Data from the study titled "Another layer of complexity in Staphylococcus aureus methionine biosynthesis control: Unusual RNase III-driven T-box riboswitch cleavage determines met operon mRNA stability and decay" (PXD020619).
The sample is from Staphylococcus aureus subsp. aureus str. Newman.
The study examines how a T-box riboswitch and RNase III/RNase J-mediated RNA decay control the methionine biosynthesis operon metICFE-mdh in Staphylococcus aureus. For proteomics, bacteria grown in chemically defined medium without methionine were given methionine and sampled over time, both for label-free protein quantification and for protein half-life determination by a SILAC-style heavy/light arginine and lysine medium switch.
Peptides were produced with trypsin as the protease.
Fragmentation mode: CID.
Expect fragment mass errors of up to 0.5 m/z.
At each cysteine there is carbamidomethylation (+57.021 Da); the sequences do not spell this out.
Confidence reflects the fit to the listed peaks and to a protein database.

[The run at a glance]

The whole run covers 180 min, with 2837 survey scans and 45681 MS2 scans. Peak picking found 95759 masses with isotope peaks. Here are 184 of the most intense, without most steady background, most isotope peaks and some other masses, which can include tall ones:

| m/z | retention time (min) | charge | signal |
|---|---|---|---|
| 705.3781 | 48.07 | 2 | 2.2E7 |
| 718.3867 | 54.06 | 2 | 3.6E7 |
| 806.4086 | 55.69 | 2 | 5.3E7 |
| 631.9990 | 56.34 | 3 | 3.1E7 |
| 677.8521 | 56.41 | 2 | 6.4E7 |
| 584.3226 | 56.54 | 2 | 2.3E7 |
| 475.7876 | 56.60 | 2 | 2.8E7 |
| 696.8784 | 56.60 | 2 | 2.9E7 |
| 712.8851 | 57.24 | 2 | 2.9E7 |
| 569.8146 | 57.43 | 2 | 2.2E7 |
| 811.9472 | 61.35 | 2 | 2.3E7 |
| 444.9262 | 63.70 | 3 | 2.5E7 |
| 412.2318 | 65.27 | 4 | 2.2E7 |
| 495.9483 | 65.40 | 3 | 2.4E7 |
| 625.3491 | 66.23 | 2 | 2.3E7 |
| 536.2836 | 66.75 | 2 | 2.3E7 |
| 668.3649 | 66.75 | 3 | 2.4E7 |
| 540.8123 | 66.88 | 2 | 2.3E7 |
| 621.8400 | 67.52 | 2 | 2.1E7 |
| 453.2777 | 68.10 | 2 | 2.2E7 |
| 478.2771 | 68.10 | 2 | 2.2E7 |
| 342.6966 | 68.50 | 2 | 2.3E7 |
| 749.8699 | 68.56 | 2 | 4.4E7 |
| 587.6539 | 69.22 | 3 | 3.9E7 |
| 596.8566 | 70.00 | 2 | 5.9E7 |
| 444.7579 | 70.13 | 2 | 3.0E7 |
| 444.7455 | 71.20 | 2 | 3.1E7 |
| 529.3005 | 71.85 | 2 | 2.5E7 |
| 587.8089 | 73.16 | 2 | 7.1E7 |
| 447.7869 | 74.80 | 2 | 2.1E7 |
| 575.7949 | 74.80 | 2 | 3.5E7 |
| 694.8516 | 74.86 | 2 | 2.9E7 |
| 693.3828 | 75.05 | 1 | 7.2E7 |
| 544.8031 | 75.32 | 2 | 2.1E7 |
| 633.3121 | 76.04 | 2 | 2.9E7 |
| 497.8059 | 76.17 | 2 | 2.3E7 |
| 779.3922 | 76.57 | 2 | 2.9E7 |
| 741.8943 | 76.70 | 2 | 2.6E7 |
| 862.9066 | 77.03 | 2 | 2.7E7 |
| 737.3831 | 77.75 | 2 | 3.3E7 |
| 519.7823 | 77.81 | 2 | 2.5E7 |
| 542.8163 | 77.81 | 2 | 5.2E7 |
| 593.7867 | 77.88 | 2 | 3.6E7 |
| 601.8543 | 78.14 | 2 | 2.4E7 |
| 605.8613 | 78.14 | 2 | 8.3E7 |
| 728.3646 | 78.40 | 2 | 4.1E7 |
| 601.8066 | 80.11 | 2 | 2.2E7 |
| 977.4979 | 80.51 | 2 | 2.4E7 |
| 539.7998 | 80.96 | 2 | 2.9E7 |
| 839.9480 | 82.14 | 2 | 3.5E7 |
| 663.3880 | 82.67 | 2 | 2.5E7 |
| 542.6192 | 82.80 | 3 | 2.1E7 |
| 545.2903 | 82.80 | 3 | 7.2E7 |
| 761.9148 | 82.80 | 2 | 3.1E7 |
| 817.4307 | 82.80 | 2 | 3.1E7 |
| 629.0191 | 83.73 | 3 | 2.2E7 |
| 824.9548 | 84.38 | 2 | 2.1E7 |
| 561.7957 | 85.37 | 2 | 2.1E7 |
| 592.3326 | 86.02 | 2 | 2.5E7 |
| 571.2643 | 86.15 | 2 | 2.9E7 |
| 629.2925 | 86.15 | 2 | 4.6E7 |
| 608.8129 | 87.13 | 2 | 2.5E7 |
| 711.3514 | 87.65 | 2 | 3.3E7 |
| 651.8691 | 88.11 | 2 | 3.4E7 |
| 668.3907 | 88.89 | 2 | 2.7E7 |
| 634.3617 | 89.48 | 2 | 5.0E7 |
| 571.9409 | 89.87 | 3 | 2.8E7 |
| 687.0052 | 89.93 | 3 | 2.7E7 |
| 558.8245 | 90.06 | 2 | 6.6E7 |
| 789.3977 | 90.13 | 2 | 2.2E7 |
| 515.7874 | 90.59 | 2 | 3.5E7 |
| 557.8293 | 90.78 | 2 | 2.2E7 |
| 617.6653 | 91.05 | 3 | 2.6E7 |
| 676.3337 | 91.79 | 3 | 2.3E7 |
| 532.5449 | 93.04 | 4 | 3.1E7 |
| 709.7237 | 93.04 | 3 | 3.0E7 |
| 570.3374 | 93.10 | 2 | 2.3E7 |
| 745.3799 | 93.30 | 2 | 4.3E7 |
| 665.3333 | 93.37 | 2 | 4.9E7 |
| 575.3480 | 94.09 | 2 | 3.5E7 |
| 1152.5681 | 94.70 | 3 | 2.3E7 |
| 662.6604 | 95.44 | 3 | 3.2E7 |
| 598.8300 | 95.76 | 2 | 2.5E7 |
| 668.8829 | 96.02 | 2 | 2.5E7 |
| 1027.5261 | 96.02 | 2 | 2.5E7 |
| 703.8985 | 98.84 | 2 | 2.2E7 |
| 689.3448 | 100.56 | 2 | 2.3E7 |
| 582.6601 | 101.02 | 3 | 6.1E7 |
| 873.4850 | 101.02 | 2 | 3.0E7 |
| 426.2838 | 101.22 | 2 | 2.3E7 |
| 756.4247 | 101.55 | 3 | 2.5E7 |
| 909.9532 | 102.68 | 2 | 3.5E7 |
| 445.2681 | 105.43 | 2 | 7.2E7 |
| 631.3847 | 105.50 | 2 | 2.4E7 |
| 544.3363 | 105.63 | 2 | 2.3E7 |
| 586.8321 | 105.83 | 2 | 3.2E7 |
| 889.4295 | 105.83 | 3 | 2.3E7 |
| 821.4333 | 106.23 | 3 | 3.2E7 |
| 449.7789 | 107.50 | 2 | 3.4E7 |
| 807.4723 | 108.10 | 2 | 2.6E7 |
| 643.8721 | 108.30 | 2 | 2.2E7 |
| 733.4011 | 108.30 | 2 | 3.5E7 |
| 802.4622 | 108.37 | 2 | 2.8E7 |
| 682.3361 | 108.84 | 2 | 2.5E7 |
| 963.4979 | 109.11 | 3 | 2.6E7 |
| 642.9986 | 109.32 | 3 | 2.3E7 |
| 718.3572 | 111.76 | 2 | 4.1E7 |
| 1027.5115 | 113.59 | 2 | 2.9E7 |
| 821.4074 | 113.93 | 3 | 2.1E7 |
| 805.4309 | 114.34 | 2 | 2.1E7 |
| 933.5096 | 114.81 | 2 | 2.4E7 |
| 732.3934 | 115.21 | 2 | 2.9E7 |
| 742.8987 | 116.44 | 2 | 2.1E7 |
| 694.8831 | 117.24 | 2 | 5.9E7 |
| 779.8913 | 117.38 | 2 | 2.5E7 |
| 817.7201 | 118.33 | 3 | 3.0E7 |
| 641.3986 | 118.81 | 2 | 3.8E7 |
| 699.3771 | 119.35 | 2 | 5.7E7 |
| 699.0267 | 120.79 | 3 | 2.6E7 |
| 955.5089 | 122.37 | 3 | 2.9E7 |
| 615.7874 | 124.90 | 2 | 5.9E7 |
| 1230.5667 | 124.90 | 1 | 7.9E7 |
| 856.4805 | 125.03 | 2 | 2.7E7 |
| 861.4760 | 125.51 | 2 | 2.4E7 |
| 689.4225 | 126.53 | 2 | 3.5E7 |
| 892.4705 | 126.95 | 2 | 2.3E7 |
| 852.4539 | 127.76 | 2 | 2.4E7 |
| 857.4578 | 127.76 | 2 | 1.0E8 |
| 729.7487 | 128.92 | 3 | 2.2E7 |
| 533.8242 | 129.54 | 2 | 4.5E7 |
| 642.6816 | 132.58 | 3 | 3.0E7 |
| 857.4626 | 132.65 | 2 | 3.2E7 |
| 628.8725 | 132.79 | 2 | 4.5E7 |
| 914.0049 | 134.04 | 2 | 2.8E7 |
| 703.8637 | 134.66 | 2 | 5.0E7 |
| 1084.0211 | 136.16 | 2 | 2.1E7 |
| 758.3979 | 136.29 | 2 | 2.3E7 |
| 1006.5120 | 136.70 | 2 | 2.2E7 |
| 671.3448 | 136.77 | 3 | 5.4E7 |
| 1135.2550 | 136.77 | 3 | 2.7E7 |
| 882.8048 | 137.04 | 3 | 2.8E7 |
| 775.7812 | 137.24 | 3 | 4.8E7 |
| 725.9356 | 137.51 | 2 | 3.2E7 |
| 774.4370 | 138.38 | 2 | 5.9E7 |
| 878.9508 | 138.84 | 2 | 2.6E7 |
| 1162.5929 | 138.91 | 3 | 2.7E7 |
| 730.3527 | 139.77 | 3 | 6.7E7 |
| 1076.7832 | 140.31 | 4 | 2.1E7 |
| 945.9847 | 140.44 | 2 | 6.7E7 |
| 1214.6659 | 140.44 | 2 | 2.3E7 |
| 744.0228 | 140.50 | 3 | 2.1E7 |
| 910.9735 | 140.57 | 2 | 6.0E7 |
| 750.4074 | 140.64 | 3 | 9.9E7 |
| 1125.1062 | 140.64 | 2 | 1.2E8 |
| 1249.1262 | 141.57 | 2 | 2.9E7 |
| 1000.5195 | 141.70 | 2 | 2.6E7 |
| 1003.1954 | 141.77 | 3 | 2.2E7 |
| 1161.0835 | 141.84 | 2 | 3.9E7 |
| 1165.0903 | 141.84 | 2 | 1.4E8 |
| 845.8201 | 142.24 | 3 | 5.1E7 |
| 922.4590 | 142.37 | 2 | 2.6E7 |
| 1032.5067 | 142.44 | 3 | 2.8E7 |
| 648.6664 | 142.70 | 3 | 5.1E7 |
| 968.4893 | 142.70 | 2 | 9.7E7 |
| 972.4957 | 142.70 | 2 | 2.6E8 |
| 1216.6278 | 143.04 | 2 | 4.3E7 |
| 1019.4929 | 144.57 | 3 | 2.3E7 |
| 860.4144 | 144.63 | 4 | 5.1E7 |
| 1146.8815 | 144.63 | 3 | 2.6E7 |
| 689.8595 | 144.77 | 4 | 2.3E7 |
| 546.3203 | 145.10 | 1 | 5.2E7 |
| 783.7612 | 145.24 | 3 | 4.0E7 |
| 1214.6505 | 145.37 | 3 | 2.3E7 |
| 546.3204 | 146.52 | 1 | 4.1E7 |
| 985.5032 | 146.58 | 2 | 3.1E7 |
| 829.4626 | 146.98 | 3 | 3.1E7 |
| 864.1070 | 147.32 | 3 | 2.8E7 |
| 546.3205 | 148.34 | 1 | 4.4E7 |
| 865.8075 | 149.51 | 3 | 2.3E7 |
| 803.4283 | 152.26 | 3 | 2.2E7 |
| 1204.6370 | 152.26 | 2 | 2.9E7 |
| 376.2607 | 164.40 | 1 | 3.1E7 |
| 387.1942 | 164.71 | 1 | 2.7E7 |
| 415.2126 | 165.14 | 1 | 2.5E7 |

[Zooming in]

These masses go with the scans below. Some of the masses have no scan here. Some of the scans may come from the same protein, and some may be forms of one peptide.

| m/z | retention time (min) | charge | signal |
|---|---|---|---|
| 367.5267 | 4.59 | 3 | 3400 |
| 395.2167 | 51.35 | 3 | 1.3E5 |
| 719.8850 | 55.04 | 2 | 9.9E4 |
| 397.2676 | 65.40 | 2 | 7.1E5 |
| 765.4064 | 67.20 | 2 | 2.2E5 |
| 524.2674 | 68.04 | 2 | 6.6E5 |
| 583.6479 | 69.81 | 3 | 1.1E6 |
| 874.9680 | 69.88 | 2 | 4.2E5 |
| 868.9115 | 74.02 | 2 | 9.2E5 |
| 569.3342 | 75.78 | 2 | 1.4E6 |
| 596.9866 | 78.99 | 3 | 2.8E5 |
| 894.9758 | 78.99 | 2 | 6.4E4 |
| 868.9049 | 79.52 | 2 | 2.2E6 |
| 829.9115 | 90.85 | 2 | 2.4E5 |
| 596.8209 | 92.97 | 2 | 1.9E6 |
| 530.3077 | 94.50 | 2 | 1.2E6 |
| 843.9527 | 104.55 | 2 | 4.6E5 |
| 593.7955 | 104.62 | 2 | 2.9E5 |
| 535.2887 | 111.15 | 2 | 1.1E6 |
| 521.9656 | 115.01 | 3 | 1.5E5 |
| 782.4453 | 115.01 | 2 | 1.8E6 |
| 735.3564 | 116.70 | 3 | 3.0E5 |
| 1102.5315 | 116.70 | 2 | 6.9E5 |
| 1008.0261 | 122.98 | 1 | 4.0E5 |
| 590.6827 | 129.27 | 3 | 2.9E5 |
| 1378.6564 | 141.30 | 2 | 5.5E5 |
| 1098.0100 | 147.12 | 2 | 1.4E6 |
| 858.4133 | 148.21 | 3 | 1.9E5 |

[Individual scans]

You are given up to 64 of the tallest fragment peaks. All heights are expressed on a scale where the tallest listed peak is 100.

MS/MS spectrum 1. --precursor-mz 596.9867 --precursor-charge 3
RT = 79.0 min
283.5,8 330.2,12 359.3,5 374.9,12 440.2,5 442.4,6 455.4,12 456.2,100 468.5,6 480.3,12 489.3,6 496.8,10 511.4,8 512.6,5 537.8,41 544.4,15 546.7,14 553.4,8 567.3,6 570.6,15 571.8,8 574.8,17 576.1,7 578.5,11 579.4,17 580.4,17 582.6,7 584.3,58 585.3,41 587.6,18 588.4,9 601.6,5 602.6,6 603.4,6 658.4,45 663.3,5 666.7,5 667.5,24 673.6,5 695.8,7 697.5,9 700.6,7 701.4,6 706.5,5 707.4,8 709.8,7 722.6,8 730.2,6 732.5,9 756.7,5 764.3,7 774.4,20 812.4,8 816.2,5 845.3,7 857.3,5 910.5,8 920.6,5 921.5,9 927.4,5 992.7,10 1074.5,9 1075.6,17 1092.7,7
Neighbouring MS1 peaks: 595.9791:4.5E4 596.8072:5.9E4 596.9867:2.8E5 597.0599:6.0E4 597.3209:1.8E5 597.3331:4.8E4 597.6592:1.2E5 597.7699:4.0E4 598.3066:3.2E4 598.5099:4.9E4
What each peak is: y4 (456.2), y5 (584.3), b11-H2O++ (658.4), b9-H2O++ (537.8), b11++ (667.5), y13++ (774.4), b9++ (546.7), y8-H2O++ (455.4), b8-H2O++ (480.3), b9-H2O (1074.5), y6 (697.5), b6-NH3 (732.5), y7 (812.4), b9 (1092.7), y5-NH3 (567.3), y3 (359.3), y8 (927.4)
Leading candidate: QLEK(+8)IELDDIQPSSR(+10)
Est. probability: 0.99
Protein: ABC transporter ATP-binding protein (NWMN_1303, A0A0H3KCP0)

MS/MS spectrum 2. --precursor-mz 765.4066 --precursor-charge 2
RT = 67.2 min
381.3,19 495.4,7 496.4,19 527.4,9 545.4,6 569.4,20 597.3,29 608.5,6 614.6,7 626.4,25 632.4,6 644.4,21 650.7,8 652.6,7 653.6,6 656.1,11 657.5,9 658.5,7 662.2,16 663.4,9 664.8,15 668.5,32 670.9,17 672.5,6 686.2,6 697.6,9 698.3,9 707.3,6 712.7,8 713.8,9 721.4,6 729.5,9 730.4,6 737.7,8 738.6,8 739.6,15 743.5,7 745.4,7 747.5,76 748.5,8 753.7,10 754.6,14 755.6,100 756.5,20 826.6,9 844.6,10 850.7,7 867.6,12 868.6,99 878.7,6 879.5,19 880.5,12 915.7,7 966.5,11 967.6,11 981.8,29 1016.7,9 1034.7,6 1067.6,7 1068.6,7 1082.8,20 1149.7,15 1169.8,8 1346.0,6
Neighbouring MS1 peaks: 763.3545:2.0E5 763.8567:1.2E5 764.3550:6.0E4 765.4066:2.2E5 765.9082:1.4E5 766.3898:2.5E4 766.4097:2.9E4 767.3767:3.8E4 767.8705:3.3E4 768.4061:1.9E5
What each peak is: y7 (755.6), y8 (868.6), y6 (668.5), y5 (597.3), y9 (981.8), b7-H2O (644.4), y10 (1082.8), y4 (496.4), y3 (381.3), b12 (1149.7), b9-H2O (844.6), b11-H2O (1016.7), y11 (1169.8), b10-H2O (915.7), y8-H2O (850.7), b14 (1346.0), b11 (1034.7), y13++ (672.5)
Leading candidate: VSSSSTIISATDPVR(+10)
Est. probability: 0.99
Protein: Luciferase-like monooxygenase (NWMN_0331, A0A0H3K666)

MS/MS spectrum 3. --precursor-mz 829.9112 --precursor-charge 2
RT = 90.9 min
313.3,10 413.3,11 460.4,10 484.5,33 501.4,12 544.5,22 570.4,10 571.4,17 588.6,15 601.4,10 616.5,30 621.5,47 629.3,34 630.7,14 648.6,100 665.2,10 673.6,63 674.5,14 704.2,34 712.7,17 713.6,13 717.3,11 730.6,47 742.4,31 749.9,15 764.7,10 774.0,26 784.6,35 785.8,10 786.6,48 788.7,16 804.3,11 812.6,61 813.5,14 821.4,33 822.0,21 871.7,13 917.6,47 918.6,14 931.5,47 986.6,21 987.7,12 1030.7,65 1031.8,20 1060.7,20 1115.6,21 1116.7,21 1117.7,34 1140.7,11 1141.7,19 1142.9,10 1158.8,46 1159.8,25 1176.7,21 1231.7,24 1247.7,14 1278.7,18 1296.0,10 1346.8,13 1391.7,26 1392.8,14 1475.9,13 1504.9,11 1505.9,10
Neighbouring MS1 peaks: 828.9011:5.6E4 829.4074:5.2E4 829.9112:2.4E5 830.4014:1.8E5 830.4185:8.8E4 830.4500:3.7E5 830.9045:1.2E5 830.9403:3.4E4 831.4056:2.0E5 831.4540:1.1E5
What each peak is: y10++ (648.6), y8 (1030.7), y5 (673.6), y12++ (786.6), y7 (917.6), y9 (1158.8), b5 (629.3), precursor-H2O++ (821.4), b6 (742.4), b11 (1391.7), y9 iso1 (1159.8), y4 (544.5), b9 (1115.6), b8 (986.6), y8 iso1 (1031.8), y9-NH3 (1141.7), b10 (1278.7), y6 (788.7), y5 iso1 (674.5), b11 iso1 (1392.8), y7 iso1 (918.6), b7 (871.7), b8 iso1 (987.7), b4 (501.4), b12 (1504.9), y9-H2O (1140.7), a5 (601.4), b12 iso1 (1505.9), y9-NH3 iso1 (1142.9)
Leading candidate: SFEHQIEDEYLLK(+8)
Est. probability: 0.99
Protein: Deoxynucleoside kinase (NWMN_0519, A0A0H3KB53)

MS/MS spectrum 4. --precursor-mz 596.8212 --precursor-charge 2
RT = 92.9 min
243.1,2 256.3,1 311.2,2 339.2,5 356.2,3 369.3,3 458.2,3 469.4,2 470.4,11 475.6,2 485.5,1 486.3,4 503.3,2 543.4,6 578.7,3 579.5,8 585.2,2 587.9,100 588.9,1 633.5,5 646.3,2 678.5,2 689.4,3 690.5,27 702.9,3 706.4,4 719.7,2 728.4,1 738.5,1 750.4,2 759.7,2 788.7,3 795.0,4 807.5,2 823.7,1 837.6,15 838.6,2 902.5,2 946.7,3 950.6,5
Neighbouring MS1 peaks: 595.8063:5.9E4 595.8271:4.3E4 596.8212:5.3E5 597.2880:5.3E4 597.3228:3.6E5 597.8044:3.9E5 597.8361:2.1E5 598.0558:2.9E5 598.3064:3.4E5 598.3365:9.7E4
What each peak is: precursor-H2O++ (587.9), y6 (690.5), y7 (837.6), y4 (470.4), b5-NH3 (543.4), b3-NH3 (339.2), y8 (950.6), y5 (633.5), b6-NH3 (706.4), b4-NH3 (486.3), b3 (356.2), y3 (369.3), b4 (503.3), y7 iso1 (838.6), b2 (243.1), b7-NH3 (807.5), y2 (256.3)
Leading candidate: QNLFGYTLAR(+10)
Est. probability: 0.99
Protein: Uncharacterized protein (NWMN_0737, A0A0H3K7M5)

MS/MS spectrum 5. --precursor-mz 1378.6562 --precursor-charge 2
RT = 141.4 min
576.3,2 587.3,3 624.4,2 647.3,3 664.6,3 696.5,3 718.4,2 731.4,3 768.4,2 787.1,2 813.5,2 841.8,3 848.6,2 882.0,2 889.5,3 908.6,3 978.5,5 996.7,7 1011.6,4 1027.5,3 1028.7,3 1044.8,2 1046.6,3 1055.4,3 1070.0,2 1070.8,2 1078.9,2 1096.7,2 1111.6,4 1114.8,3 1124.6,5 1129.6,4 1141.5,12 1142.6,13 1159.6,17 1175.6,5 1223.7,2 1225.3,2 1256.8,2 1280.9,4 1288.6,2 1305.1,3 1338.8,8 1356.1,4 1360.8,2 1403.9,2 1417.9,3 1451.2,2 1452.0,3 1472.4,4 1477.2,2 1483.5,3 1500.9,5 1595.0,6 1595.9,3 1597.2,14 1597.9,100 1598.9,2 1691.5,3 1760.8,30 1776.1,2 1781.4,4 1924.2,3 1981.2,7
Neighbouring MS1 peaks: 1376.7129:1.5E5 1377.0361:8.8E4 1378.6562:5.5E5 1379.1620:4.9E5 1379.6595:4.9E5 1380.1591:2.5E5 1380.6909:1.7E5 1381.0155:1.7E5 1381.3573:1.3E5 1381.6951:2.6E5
What each peak is: y13 (1597.9), y14 (1760.8), b11 (1159.6), b11-NH3 (1142.6), b11-H2O (1141.5), b10 (996.7), y16 (1981.2), y12 (1500.9), b10-H2O (978.5), y9 (1175.6), y8-NH3 (1011.6), y8 (1028.7), b6-NH3 (587.3), b12 (1256.8), y11 (1403.9), y13 iso1 (1598.9), a6 (576.3), y10 (1288.6)
Leading candidate: ALFNASATGYYPPDLFMSYTEVYK(+8)
Est. probability: 0.90
Protein: Uncharacterized protein (NWMN_0737, A0A0H3K7M5)

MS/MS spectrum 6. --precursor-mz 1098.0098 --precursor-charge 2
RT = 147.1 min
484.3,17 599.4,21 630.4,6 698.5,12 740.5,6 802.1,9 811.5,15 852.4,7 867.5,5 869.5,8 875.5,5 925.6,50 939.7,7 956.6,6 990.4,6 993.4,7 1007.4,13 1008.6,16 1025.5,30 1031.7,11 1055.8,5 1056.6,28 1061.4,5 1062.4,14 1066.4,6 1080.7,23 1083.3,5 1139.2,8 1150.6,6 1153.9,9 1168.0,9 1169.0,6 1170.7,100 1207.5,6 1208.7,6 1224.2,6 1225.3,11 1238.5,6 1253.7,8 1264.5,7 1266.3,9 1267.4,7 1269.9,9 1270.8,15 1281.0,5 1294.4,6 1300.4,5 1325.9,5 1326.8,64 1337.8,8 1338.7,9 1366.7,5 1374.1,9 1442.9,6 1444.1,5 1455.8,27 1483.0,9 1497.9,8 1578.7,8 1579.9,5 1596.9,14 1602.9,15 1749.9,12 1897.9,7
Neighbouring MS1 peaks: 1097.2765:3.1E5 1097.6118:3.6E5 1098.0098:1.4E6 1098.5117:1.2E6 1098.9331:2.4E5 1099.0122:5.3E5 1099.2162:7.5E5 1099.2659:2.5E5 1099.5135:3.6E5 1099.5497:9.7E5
What each peak is: y9 (1170.7), y11 (1326.8), y7 (925.6), b9 (1025.5), y8 (1056.6), y12 (1455.8), y4 (599.4), y3 (484.3), b9-NH3 (1008.6), y13 (1602.9), y6 (811.5), b14 (1596.9), y5 (698.5), y14 (1749.9), y17-H2O++ (1031.7), y10 (1269.9), y13++ (802.1), b11-NH3 (1253.7), b7 (869.5), b14-H2O (1578.7), b13 (1497.9), b16 (1897.9), b7-NH3 (852.4), b6 (740.5), b12-H2O (1366.7), y14++ (875.5)
Leading candidate: DNSEFFEGVNMNLVDWLR(+10)
Est. probability: 0.99
Protein: ABC transporter ATP-binding protein (NWMN_1303, A0A0H3KCP0)

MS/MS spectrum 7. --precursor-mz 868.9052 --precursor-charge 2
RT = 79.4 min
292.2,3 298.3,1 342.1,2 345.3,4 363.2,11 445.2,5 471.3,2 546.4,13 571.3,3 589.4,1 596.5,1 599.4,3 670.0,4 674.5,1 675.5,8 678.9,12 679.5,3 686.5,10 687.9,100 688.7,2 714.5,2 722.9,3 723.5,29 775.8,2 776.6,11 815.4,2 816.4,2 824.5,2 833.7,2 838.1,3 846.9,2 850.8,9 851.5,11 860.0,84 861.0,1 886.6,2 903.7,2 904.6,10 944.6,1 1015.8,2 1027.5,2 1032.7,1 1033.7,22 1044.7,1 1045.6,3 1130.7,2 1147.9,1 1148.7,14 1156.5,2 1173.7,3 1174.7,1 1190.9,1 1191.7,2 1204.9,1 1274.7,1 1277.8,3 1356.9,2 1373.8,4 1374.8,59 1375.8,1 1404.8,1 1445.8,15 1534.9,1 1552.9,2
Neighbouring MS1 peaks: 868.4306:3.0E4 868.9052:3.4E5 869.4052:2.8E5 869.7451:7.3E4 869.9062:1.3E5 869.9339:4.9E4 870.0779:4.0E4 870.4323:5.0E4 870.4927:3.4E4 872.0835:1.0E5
What each peak is: y11++ (687.9), precursor-H2O++ (860.0), y11 (1374.8), y12++ (723.5), y8 (1033.7), y12 (1445.8), y9 (1148.7), y4 (546.4), y11-H2O++ (678.9), y6 (776.6), b3 (363.2), y7 (904.6), b6-H2O (686.5), y5 (675.5), b3-H2O (345.3), b9-NH3 (1045.6), y10 (1277.8), b2 (292.2), b10-H2O (1173.7), b5-H2O (571.3), b7-NH3 (816.4), b10 (1191.7), b7-H2O (815.4), y12-H2O++ (714.5), b13 (1552.9), y11 iso1 (1375.8)
Leading candidate: QYAPEDEQTETFLR(+10)
Est. probability: 0.99
Protein: ABC transporter ATP-binding protein (NWMN_1303, A0A0H3KCP0)

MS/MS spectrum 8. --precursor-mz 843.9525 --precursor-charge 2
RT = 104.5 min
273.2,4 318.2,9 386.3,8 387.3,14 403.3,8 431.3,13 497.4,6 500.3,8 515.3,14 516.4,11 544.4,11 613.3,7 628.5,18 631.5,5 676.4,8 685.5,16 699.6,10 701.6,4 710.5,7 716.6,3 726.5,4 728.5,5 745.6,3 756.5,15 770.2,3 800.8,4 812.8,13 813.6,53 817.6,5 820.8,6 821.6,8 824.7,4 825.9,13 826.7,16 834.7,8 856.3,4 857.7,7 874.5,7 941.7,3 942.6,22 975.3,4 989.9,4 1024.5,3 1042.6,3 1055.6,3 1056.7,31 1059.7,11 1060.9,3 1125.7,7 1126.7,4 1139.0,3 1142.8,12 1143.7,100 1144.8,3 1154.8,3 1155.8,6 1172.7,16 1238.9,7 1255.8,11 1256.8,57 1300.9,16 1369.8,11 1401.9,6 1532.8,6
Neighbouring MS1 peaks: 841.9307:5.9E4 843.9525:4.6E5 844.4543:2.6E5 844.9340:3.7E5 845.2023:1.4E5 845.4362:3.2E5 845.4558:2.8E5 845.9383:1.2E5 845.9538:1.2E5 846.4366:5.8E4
What each peak is: y11 (1143.7), y12 (1256.8), y8 (813.6), y10 (1056.7), y9 (942.6), y5 (628.5), b12 (1172.7), y13++ (685.5), b13 (1300.9), y7 (756.5), y4 (515.3), y3 (387.3), b4 (431.3), b11 (1059.7), b5 (544.4), y13 (1369.8), y6 (699.6), b3 (318.2), y13-H2O++ (676.4), a4 (403.3), y12-H2O (1238.9), y11-H2O (1125.7), b8 (874.5), b12-NH3 (1155.8), b14 (1401.9), y4-H2O (497.4), b15 (1532.8), b6 (631.5), b7-NH3 (728.5), b11-NH3 (1042.6), b7 (745.6), b12-H2O (1154.8), b11 iso1 (1060.9)
Leading candidate: FGIILSNEGGALQTMK(+8)
Est. probability: 0.99
Protein: Uncharacterized protein (NWMN_0737, A0A0H3K7M5)

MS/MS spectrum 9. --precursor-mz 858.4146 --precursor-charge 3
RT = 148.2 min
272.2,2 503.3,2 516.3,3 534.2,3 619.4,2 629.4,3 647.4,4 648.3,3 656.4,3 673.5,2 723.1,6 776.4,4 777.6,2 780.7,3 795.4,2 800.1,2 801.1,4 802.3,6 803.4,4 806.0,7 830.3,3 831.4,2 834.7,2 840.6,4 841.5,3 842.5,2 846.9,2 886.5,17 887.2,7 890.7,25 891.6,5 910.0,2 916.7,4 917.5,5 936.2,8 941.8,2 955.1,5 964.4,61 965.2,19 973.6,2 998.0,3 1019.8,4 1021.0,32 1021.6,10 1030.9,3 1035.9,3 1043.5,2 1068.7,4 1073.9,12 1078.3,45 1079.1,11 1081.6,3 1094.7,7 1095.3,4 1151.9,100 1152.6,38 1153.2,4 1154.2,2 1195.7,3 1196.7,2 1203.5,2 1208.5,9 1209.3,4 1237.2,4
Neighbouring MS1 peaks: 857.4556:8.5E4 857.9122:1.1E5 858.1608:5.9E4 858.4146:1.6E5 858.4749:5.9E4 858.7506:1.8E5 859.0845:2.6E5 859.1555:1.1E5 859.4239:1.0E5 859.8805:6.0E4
What each peak is: y18++ (1151.9), y15++ (964.4), y17++ (1078.3), y16++ (1021.0), y14++ (890.7), b15++ (886.5), y19++ (1208.5), y11++ (723.1), y7 (917.5), b6 (647.4), b7-H2O (776.4), y12++ (780.7), b6-H2O (629.4), b5-H2O (516.3), b5 (534.2), y9 (1195.7), b7-H2O iso1 (777.6), y5 (673.5), y9 iso1 (1196.7), b3 (272.2)
Leading candidate: TGIFDLFGYDLK(+8)DYDELFEEK(+8)
Est. probability: 0.99
Protein: Luciferase-like monooxygenase (NWMN_0331, A0A0H3K666)

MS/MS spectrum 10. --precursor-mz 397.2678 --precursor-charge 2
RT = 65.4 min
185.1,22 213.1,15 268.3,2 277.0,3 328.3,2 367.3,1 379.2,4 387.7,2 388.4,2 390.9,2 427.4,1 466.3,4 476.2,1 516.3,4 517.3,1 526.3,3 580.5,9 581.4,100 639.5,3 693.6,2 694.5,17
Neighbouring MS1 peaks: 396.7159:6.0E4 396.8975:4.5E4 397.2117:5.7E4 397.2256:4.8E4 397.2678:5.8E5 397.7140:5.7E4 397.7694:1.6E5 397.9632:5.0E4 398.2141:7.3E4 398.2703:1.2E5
What each peak is: y5 (581.4), a2 (185.1), y6 (694.5), b2 (213.1), y4 (466.3), b5 (526.3), b6 (639.5), b3 (328.3), y2 (268.3), y3 (367.3), b4 (427.4)
Leading candidate: VLDVVIK(+8)
Est. probability: 0.99
Protein: ABC transporter ATP-binding protein (NWMN_1303, A0A0H3KCP0)

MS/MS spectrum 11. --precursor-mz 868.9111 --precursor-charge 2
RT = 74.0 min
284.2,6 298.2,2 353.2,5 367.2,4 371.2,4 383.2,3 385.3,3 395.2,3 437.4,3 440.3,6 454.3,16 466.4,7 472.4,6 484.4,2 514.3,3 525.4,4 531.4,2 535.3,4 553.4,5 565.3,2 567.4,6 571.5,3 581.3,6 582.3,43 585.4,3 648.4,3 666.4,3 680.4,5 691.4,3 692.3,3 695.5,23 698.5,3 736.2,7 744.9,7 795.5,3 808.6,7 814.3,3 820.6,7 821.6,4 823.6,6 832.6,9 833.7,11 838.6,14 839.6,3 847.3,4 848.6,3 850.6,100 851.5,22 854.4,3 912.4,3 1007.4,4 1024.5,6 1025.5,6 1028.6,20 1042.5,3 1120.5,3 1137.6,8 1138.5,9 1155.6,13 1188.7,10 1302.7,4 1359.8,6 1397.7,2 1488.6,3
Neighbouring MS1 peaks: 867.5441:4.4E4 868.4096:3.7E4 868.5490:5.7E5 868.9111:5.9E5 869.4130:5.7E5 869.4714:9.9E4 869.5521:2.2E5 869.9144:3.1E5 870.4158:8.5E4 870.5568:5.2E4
What each peak is: y7 (582.3), y8 (695.5), y11 (1028.6), y5 (454.3), b10 (1155.6), y12 (1188.7), b10-NH3 (1138.5), b10-H2O (1137.6), y15++ (744.9), y9 (808.6), b9-H2O (1024.5), y14 (1359.8), y14++ (680.4), y6 (525.4), y13 (1302.7), y10-NH3 (848.6), y16++ (795.5), b6-H2O (691.4), b9 (1042.5), y5-NH3 (437.4), b7-H2O (854.4), b8-NH3 (912.4), b13 (1397.7), y7-NH3 (565.3), b5-H2O (531.4)
Leading candidate: FTEGNCYGLIGANGAGK(+8)
Est. probability: 0.99
Protein: ABC transporter ATP-binding protein (NWMN_1303, A0A0H3KCP0)

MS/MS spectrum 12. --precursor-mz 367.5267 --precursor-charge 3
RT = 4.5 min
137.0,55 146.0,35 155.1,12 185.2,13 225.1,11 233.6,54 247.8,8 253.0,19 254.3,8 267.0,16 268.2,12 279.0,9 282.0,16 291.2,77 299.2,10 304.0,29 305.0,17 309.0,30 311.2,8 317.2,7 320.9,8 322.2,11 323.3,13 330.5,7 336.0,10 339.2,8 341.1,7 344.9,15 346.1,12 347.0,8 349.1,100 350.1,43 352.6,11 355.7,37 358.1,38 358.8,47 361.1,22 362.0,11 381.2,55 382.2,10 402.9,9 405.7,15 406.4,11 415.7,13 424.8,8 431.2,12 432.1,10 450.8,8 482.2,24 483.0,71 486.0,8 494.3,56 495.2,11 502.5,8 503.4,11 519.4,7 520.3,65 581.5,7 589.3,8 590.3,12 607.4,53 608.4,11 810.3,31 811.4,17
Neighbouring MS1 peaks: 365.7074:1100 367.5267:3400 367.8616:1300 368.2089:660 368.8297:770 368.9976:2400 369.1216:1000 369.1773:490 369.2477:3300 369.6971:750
What each peak is: y2 or b5++ (291.2), y4 (520.3), b4 (494.3), b3 (381.2), y5 (607.4), b7 (810.3), y8++ (482.2), b7 iso1 (811.4), b7++ (405.7), y5-NH3 (590.3), y1 (155.1), a2 (225.1), y5 iso1 (608.4), b4 iso1 (495.2), y3 (406.4), b3 iso1 (382.2), b4++ (247.8), y5-H2O (589.3), y7++ (424.8), b6-H2O++ (339.2), b5 (581.5)
Leading candidate: HDQISNDK(+8)K(+8)
Est. probability: 0.99
Protein: Uncharacterized protein (NWMN_0737, A0A0H3K7M5)

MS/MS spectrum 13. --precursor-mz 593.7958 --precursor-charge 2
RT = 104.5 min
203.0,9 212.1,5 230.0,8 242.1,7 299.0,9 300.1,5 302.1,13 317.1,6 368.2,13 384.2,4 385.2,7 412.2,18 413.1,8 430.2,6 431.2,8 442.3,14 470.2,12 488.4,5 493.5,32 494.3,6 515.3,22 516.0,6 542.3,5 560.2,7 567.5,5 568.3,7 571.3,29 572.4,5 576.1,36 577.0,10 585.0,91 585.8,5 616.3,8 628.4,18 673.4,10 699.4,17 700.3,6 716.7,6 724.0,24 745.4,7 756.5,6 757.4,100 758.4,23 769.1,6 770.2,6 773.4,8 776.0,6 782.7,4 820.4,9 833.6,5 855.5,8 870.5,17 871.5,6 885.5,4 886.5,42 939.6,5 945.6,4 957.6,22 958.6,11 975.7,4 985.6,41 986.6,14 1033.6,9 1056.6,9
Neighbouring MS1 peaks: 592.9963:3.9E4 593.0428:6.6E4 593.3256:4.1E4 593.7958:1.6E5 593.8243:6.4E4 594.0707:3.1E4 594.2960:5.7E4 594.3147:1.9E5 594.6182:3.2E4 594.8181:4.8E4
What each peak is: y6 (757.4), precursor-H2O++ (585.0), y5 (571.3), y6 iso1 (758.4), y8 (957.6), b4-H2O (412.2), y7 (870.5), y4 (442.3), y8 iso1 (958.6), b3-H2O (299.0), b2 (230.0), b5 (616.3), b6 (745.4), y2 (242.1), y7 iso1 (871.5), b4 (430.2), b3 (317.1), y8-H2O (939.6), b2-H2O (212.1), y5 iso1 (572.4), b8 (945.6)
Leading candidate: DNSLWESLSK(+8)
Est. probability: 0.99
Protein: Phosphatidylglycerol lysyltransferase (mprF, Q9AIV3)

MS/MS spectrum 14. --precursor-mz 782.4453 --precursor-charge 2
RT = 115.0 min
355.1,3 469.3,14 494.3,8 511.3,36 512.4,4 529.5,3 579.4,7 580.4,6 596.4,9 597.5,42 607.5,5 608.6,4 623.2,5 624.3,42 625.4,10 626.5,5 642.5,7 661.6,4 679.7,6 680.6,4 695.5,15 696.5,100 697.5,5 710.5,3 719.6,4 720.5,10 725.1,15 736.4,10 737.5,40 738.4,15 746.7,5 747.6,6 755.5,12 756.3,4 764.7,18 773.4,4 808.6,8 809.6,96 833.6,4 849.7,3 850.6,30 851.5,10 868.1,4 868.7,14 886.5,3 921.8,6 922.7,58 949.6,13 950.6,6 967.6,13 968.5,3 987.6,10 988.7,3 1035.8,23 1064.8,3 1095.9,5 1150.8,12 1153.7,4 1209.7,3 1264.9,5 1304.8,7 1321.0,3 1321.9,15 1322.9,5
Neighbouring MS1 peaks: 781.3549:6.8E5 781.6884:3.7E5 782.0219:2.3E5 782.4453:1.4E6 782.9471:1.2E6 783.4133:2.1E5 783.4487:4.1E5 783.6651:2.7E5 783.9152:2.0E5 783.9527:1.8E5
What each peak is: y6 (696.5), y7 (809.6), y8 (922.7), b6-H2O (624.3), y5 (597.5), b7-H2O (737.5), b5-H2O (511.3), b8-H2O (850.6), y9 (1035.8), y12 (1321.9), b8 (868.7), y4 (469.3), b9-H2O (949.6), b9 (967.6), b7 (755.5), y10 (1150.8), y5-H2O (579.4), b6 (642.5), y6 iso1 (697.5), y11 (1264.9), y12++ (661.6), b9 iso1 (968.5), b5 (529.5), b11 (1209.7)
Leading candidate: EIGNDLLIVQNLSK(+8)
Est. probability: 0.99
Protein: ABC transporter ATP-binding protein (NWMN_1303, A0A0H3KCP0)

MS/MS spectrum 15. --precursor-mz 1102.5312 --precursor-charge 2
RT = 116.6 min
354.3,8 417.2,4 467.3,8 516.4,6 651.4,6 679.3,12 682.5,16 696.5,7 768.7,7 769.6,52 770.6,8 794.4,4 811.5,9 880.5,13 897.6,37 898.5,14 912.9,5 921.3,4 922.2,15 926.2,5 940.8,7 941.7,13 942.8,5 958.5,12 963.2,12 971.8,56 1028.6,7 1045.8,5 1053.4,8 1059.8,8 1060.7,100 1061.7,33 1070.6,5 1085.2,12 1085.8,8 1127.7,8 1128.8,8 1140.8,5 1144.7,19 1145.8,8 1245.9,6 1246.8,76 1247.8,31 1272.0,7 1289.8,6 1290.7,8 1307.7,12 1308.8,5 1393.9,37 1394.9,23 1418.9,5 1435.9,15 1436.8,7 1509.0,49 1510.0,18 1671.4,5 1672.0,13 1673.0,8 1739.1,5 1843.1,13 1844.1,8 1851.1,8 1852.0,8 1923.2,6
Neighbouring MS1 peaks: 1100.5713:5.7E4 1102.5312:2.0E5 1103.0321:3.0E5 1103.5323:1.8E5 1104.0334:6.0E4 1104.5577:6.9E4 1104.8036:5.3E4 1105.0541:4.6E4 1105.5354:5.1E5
What each peak is: y9 (1060.7), y10 (1246.8), y16++ (971.8), y7 (769.6), y12 (1509.0), y8 (897.6), y11 (1393.9), y9 iso1 (1061.7), y10 iso1 (1247.8), y11 iso1 (1394.9), b9 (1144.7), y12 iso1 (1510.0), y6 (682.5), y15++ (922.2), b11 (1435.9), y8 iso1 (898.5), y15 (1843.1), y13 (1672.0), b10 (1307.7), b8 (958.5), b7 (811.5), b10-NH3 (1290.7), y4 (467.3), y13 iso1 (1673.0), b15 iso1 (1852.0), y17++ (1053.4), b9-NH3 (1127.7), y3 (354.3), y15 iso1 (1844.1), b15 (1851.1), y7 iso1 (770.6), b9 iso1 (1145.8), b11 iso1 (1436.8), b6 (696.5), b10-H2O (1289.8), b5-NH3 (516.4), b11-NH3 (1418.9), b10 iso1 (1308.8), b7-NH3 (794.4)
Leading candidate: VYVGNYDFWYQSSQLAQK(+8)
Est. probability: 0.99
Protein: ABC transporter ATP-binding protein (NWMN_1303, A0A0H3KCP0)

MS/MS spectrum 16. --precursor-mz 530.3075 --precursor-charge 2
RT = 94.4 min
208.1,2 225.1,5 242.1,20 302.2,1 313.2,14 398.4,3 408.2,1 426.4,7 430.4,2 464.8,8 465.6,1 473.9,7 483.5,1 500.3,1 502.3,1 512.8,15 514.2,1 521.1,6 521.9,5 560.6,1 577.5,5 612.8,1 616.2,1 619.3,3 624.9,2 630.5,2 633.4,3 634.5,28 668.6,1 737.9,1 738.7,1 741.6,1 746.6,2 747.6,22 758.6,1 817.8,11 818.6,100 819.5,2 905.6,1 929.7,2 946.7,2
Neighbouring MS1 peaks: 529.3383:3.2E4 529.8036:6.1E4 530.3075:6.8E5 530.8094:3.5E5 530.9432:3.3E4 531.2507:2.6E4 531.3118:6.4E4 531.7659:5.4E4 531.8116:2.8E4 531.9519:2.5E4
What each peak is: y7 (818.6), y5 (634.5), y6 (747.6), b2 (242.1), b3 (313.2), b4 (426.4), y8++ (473.9), y4 (577.5), a4 (398.4), y8-NH3 (929.7), y3 (430.4), y7 iso1 (819.5), b6 (630.5), b8 (905.6)
Leading candidate: IQALGFQFK(+8)
Est. probability: 0.99
Protein: Uncharacterized protein (NWMN_0737, A0A0H3K7M5)

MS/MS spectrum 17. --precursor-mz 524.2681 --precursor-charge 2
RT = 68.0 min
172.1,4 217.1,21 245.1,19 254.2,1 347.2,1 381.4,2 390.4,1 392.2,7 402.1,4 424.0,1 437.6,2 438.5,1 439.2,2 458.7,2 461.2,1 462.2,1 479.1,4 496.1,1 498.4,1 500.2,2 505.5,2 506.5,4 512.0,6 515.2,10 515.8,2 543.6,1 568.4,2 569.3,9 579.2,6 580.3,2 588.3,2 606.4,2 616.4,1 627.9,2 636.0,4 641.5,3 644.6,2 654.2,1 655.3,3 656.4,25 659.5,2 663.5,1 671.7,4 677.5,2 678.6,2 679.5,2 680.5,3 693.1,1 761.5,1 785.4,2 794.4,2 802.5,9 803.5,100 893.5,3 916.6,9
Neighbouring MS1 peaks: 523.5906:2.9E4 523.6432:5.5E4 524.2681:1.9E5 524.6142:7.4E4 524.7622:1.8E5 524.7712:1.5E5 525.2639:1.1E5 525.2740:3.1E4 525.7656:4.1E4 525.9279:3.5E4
What each peak is: y7 (803.5), y6 (656.4), a2 (217.1), b2 (245.1), precursor-H2O++ (515.2), y5 (569.3), y8 (916.6), b3 (392.2), b8 (893.5), b7 (794.4)
Leading candidate: MLFSGEEVK(+8)
Est. probability: 0.99
Protein: ABC transporter ATP-binding protein (NWMN_1303, A0A0H3KCP0)

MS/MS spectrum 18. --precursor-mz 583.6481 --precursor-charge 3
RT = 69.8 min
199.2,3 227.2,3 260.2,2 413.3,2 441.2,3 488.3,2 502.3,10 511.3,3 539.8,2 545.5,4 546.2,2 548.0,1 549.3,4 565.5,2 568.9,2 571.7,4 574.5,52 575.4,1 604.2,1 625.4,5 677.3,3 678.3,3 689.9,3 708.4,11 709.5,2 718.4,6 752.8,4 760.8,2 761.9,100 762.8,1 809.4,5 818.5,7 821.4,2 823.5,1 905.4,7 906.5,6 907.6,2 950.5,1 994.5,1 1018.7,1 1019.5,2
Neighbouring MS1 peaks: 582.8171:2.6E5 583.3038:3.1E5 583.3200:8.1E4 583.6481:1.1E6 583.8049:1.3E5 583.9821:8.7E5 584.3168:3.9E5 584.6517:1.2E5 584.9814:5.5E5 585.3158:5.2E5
What each peak is: y15++ (761.9), y10-H2O++ or y15-H2O+++ (502.3), y16++ (818.5), y14++ (718.4), y16-H2O++ (809.4), y12++ (625.4), a2 (199.2), y13++ (689.9), b2 (227.2)
Leading candidate: ILSGELDSQTGHVSLGK(+8)
Est. probability: 0.90
Protein: ABC transporter ATP-binding protein (NWMN_1303, A0A0H3KCP0)

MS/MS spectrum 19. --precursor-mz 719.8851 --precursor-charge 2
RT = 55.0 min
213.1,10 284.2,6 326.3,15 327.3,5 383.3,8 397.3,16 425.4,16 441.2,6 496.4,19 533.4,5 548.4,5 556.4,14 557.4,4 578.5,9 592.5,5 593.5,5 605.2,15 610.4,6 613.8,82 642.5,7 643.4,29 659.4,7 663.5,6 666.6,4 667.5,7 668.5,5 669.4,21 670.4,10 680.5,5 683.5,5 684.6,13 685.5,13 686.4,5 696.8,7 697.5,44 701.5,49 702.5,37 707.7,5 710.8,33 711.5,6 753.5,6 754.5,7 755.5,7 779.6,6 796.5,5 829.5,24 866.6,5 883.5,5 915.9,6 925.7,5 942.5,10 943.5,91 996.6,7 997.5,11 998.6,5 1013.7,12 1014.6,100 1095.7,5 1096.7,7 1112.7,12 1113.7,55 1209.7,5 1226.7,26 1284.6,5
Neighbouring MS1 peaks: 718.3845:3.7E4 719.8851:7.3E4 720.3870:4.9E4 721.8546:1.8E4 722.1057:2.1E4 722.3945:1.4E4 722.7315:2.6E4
What each peak is: y10 (1014.6), y9 (943.5), y12++ (613.8), y11 (1113.7), precursor-H2O++ (710.8), y6 (643.4), y12 (1226.7), y8 (829.5), b5 (496.4), a4 (397.3), b4 (425.4), b3 (326.3), y5 (556.4), b11 (1112.7), y10-NH3 (997.5), b2 (213.1), y10-H2O (996.6), y13++ (663.5), y4 (441.2), b8-NH3 (779.6), b6 (610.4), y12-NH3 (1209.7), b9 (883.5), b9-NH3 (866.6), b10 (998.6), b6-NH3 (593.5), b13 (1284.6), y3 (327.3), b6-H2O (592.5), b8 (796.5)
Leading candidate: LVIVANDASDNTAK(+8)
Est. probability: 0.99
Protein: Ribosomal protein L7Ae (rpl7AE, A0A0H3KCF6)

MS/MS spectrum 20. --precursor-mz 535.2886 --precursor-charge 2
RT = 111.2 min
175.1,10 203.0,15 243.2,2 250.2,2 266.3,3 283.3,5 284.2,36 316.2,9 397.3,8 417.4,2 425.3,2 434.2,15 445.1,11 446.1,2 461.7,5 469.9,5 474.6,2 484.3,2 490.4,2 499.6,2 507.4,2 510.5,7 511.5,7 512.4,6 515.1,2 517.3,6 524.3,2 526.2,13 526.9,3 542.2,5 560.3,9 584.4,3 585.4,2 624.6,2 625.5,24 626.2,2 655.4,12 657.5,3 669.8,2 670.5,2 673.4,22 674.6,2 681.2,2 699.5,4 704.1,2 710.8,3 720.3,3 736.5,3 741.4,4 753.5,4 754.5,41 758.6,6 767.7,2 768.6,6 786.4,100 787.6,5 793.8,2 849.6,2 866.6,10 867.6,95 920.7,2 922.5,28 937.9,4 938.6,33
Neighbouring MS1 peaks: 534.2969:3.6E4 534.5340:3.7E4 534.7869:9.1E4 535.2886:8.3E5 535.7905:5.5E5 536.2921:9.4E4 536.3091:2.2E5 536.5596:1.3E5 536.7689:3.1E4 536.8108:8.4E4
What each peak is: b7 (786.4), y7 (867.6), y6 (754.5), y2 (284.2), y8 (938.6), b8 (922.5), y5 (625.5), b6 (673.4), y7++ (434.2), b2 (203.0), precursor-H2O++ (526.2), b6-H2O (655.4), b4 (445.1), a2 (175.1), b5 (560.3), b3 (316.2), y3 (397.3), y4 (510.5), b7-H2O (768.6), b7 iso1 (787.6), b5-H2O (542.2), y8++ (469.9), y2-H2O (266.3), y6-H2O (736.5), y7-H2O (849.6), b4 iso1 (446.1)
Leading candidate: MALEDLIK(+8)E
Est. probability: 0.99
Protein: Uncharacterized protein (NWMN_0737, A0A0H3K7M5)

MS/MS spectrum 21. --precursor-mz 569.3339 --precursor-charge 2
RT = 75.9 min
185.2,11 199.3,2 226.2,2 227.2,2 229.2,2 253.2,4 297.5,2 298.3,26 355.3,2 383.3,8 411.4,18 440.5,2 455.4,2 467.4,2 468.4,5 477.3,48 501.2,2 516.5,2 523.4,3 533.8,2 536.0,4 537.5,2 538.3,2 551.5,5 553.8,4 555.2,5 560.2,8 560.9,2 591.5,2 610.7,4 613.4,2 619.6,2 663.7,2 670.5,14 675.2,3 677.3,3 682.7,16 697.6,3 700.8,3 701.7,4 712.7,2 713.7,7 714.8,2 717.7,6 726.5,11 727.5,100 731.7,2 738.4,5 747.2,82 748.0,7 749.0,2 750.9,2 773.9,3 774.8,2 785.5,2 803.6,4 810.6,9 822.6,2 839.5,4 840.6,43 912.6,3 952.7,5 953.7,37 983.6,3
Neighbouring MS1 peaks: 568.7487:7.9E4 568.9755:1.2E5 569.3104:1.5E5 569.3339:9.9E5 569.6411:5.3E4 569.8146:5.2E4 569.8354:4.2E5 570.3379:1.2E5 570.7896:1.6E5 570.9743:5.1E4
What each peak is: y7 (727.5), y9++ (477.3), y8 (840.6), y9 (953.7), b3 (298.3), b4 (411.4), y6 or b7 (670.5), b2 (185.2), precursor-H2O++ (560.2), a4 (383.3), b9 (912.6), b10 (983.6)
Leading candidate: AILIGDSEIAK(+8)
Est. probability: 0.99
Protein: ABC transporter ATP-binding protein (NWMN_1303, A0A0H3KCP0)

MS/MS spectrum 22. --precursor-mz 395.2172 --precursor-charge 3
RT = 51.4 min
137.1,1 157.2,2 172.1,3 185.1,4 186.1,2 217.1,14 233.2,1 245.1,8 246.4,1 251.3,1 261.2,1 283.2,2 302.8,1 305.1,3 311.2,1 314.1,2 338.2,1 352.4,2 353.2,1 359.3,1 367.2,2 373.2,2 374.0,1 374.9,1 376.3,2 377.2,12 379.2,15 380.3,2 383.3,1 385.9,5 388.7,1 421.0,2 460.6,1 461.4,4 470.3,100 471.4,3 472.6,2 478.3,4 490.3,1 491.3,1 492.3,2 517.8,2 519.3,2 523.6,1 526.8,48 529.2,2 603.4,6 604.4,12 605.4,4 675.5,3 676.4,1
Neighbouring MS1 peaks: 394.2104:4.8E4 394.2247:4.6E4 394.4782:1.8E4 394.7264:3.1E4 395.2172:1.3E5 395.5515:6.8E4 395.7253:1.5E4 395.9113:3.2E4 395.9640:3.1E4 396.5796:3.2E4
What each peak is: y8++ (470.3), y9++ (526.8), a2 or y5+++ (217.1), b2 (245.1)
Leading candidate: MLFSGEEVK(+8)K(+8)
Est. probability: 0.65
Close rivals: anything else (0.35)
Protein: ABC transporter ATP-binding protein (NWMN_1303, A0A0H3KCP0), if the peptide is right

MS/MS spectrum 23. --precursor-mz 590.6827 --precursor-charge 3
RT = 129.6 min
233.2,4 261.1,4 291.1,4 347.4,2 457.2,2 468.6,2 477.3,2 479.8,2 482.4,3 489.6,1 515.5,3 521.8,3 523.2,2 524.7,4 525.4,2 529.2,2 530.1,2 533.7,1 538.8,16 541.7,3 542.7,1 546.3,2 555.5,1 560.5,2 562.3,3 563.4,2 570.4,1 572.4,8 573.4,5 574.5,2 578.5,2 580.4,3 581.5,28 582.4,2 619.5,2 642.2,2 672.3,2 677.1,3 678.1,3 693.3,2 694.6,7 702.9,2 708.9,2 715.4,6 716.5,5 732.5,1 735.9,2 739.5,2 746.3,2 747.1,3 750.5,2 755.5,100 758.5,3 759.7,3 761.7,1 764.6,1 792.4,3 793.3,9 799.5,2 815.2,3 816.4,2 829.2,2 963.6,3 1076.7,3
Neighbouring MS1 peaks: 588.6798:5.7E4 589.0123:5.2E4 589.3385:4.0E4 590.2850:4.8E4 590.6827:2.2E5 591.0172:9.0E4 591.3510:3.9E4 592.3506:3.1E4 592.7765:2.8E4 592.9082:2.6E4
What each peak is: y12++ (755.5), y4 (581.5), b9++ (538.8), b13++ (793.3), y5 (694.6), b2 (261.1), a2 (233.2), b9 (1076.7), b8++ (482.4), b8 (963.6), y4 iso1 (582.4)
Leading candidate: IFPR(+10)PIDNILPIWR(+10)
Est. probability: 0.99
Protein: Luciferase-like monooxygenase (NWMN_0331, A0A0H3K666)

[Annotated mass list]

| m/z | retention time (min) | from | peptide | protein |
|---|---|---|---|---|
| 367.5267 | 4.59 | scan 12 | HDQISNDK(+8)K(+8) | Uncharacterized protein (A0A0H3K7M5) |
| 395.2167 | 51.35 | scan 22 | MLFSGEEVK(+8)K(+8) (uncertain) | ABC transporter ATP-binding protein (A0A0H3KCP0), if the peptide is right |
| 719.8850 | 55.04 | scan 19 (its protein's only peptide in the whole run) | LVIVANDASDNTAK(+8) | rpl7AE (rests on one peptide) |
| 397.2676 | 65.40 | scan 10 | VLDVVIK(+8) | ABC transporter ATP-binding protein (A0A0H3KCP0) |
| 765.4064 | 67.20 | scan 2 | VSSSSTIISATDPVR(+10) | Luciferase-like monooxygenase (A0A0H3K666) |
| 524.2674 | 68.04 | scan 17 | MLFSGEEVK(+8) | ABC transporter ATP-binding protein (A0A0H3KCP0) |
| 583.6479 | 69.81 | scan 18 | ILSGELDSQTGHVSLGK(+8) | ABC transporter ATP-binding protein (A0A0H3KCP0) |
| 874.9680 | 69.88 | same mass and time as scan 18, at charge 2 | ILSGELDSQTGHVSLGK(+8) | ABC transporter ATP-binding protein (A0A0H3KCP0) |
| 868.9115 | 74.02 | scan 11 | FTEGNCYGLIGANGAGK(+8) | ABC transporter ATP-binding protein (A0A0H3KCP0) |
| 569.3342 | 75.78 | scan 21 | AILIGDSEIAK(+8) | ABC transporter ATP-binding protein (A0A0H3KCP0) |
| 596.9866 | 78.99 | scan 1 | QLEK(+8)IELDDIQPSSR(+10) | ABC transporter ATP-binding protein (A0A0H3KCP0) |
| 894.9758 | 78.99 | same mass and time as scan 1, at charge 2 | QLEK(+8)IELDDIQPSSR(+10) | ABC transporter ATP-binding protein (A0A0H3KCP0) |
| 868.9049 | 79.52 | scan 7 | QYAPEDEQTETFLR(+10) | ABC transporter ATP-binding protein (A0A0H3KCP0) |
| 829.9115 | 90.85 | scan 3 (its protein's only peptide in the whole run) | SFEHQIEDEYLLK(+8) | Deoxynucleoside kinase (A0A0H3KB53) (rests on one peptide) |
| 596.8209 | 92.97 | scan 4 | QNLFGYTLAR(+10) | Uncharacterized protein (A0A0H3K7M5) |
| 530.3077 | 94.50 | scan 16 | IQALGFQFK(+8) | Uncharacterized protein (A0A0H3K7M5) |
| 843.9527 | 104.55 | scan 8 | FGIILSNEGGALQTMK(+8) | Uncharacterized protein (A0A0H3K7M5) |
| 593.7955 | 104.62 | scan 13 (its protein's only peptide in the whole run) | DNSLWESLSK(+8) | mprF (rests on one peptide) |
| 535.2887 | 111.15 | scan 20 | MALEDLIK(+8)E | Uncharacterized protein (A0A0H3K7M5) |
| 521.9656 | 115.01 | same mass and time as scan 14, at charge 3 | EIGNDLLIVQNLSK(+8) | ABC transporter ATP-binding protein (A0A0H3KCP0) |
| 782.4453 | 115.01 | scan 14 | EIGNDLLIVQNLSK(+8) | ABC transporter ATP-binding protein (A0A0H3KCP0) |
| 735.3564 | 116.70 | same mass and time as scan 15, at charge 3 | VYVGNYDFWYQSSQLAQK(+8) | ABC transporter ATP-binding protein (A0A0H3KCP0) |
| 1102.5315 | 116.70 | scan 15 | VYVGNYDFWYQSSQLAQK(+8) | ABC transporter ATP-binding protein (A0A0H3KCP0) |
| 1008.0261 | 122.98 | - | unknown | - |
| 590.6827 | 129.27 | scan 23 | IFPR(+10)PIDNILPIWR(+10) | Luciferase-like monooxygenase (A0A0H3K666) |
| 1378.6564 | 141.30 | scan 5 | ALFNASATGYYPPDLFMSYTEVYK(+8) | Uncharacterized protein (A0A0H3K7M5) |
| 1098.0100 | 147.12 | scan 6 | DNSEFFEGVNMNLVDWLR(+10) | ABC transporter ATP-binding protein (A0A0H3KCP0) |
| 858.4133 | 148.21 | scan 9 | TGIFDLFGYDLK(+8)DYDELFEEK(+8) | Luciferase-like monooxygenase (A0A0H3K666) |

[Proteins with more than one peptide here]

- Scans 1, 6, 7, 10, 11, 14, 15, 17, 18 and 21: 10 peptides of ABC transporter ATP-binding protein (NWMN_1303, A0A0H3KCP0). These scans cover residues 24-40, 46-62, 81-87, 232-249, 288-302, 314-327, 348-358, 390-421 and 427-435 of its 533 residues. Scan 22 may belong here too.
- Scans 2, 9 and 23: 3 peptides of Luciferase-like monooxygenase (NWMN_0331, A0A0H3K666). These scans cover residues 87-101, 127-147 and 175-188 of its 353 residues.
- Scans 4, 5, 8, 12, 16 and 20: 6 peptides of Uncharacterized protein (NWMN_0737, A0A0H3K7M5). These scans cover residues 34-42, 108-131, 164-179, 232-241, 278-286 and 292-300 of its 300 residues.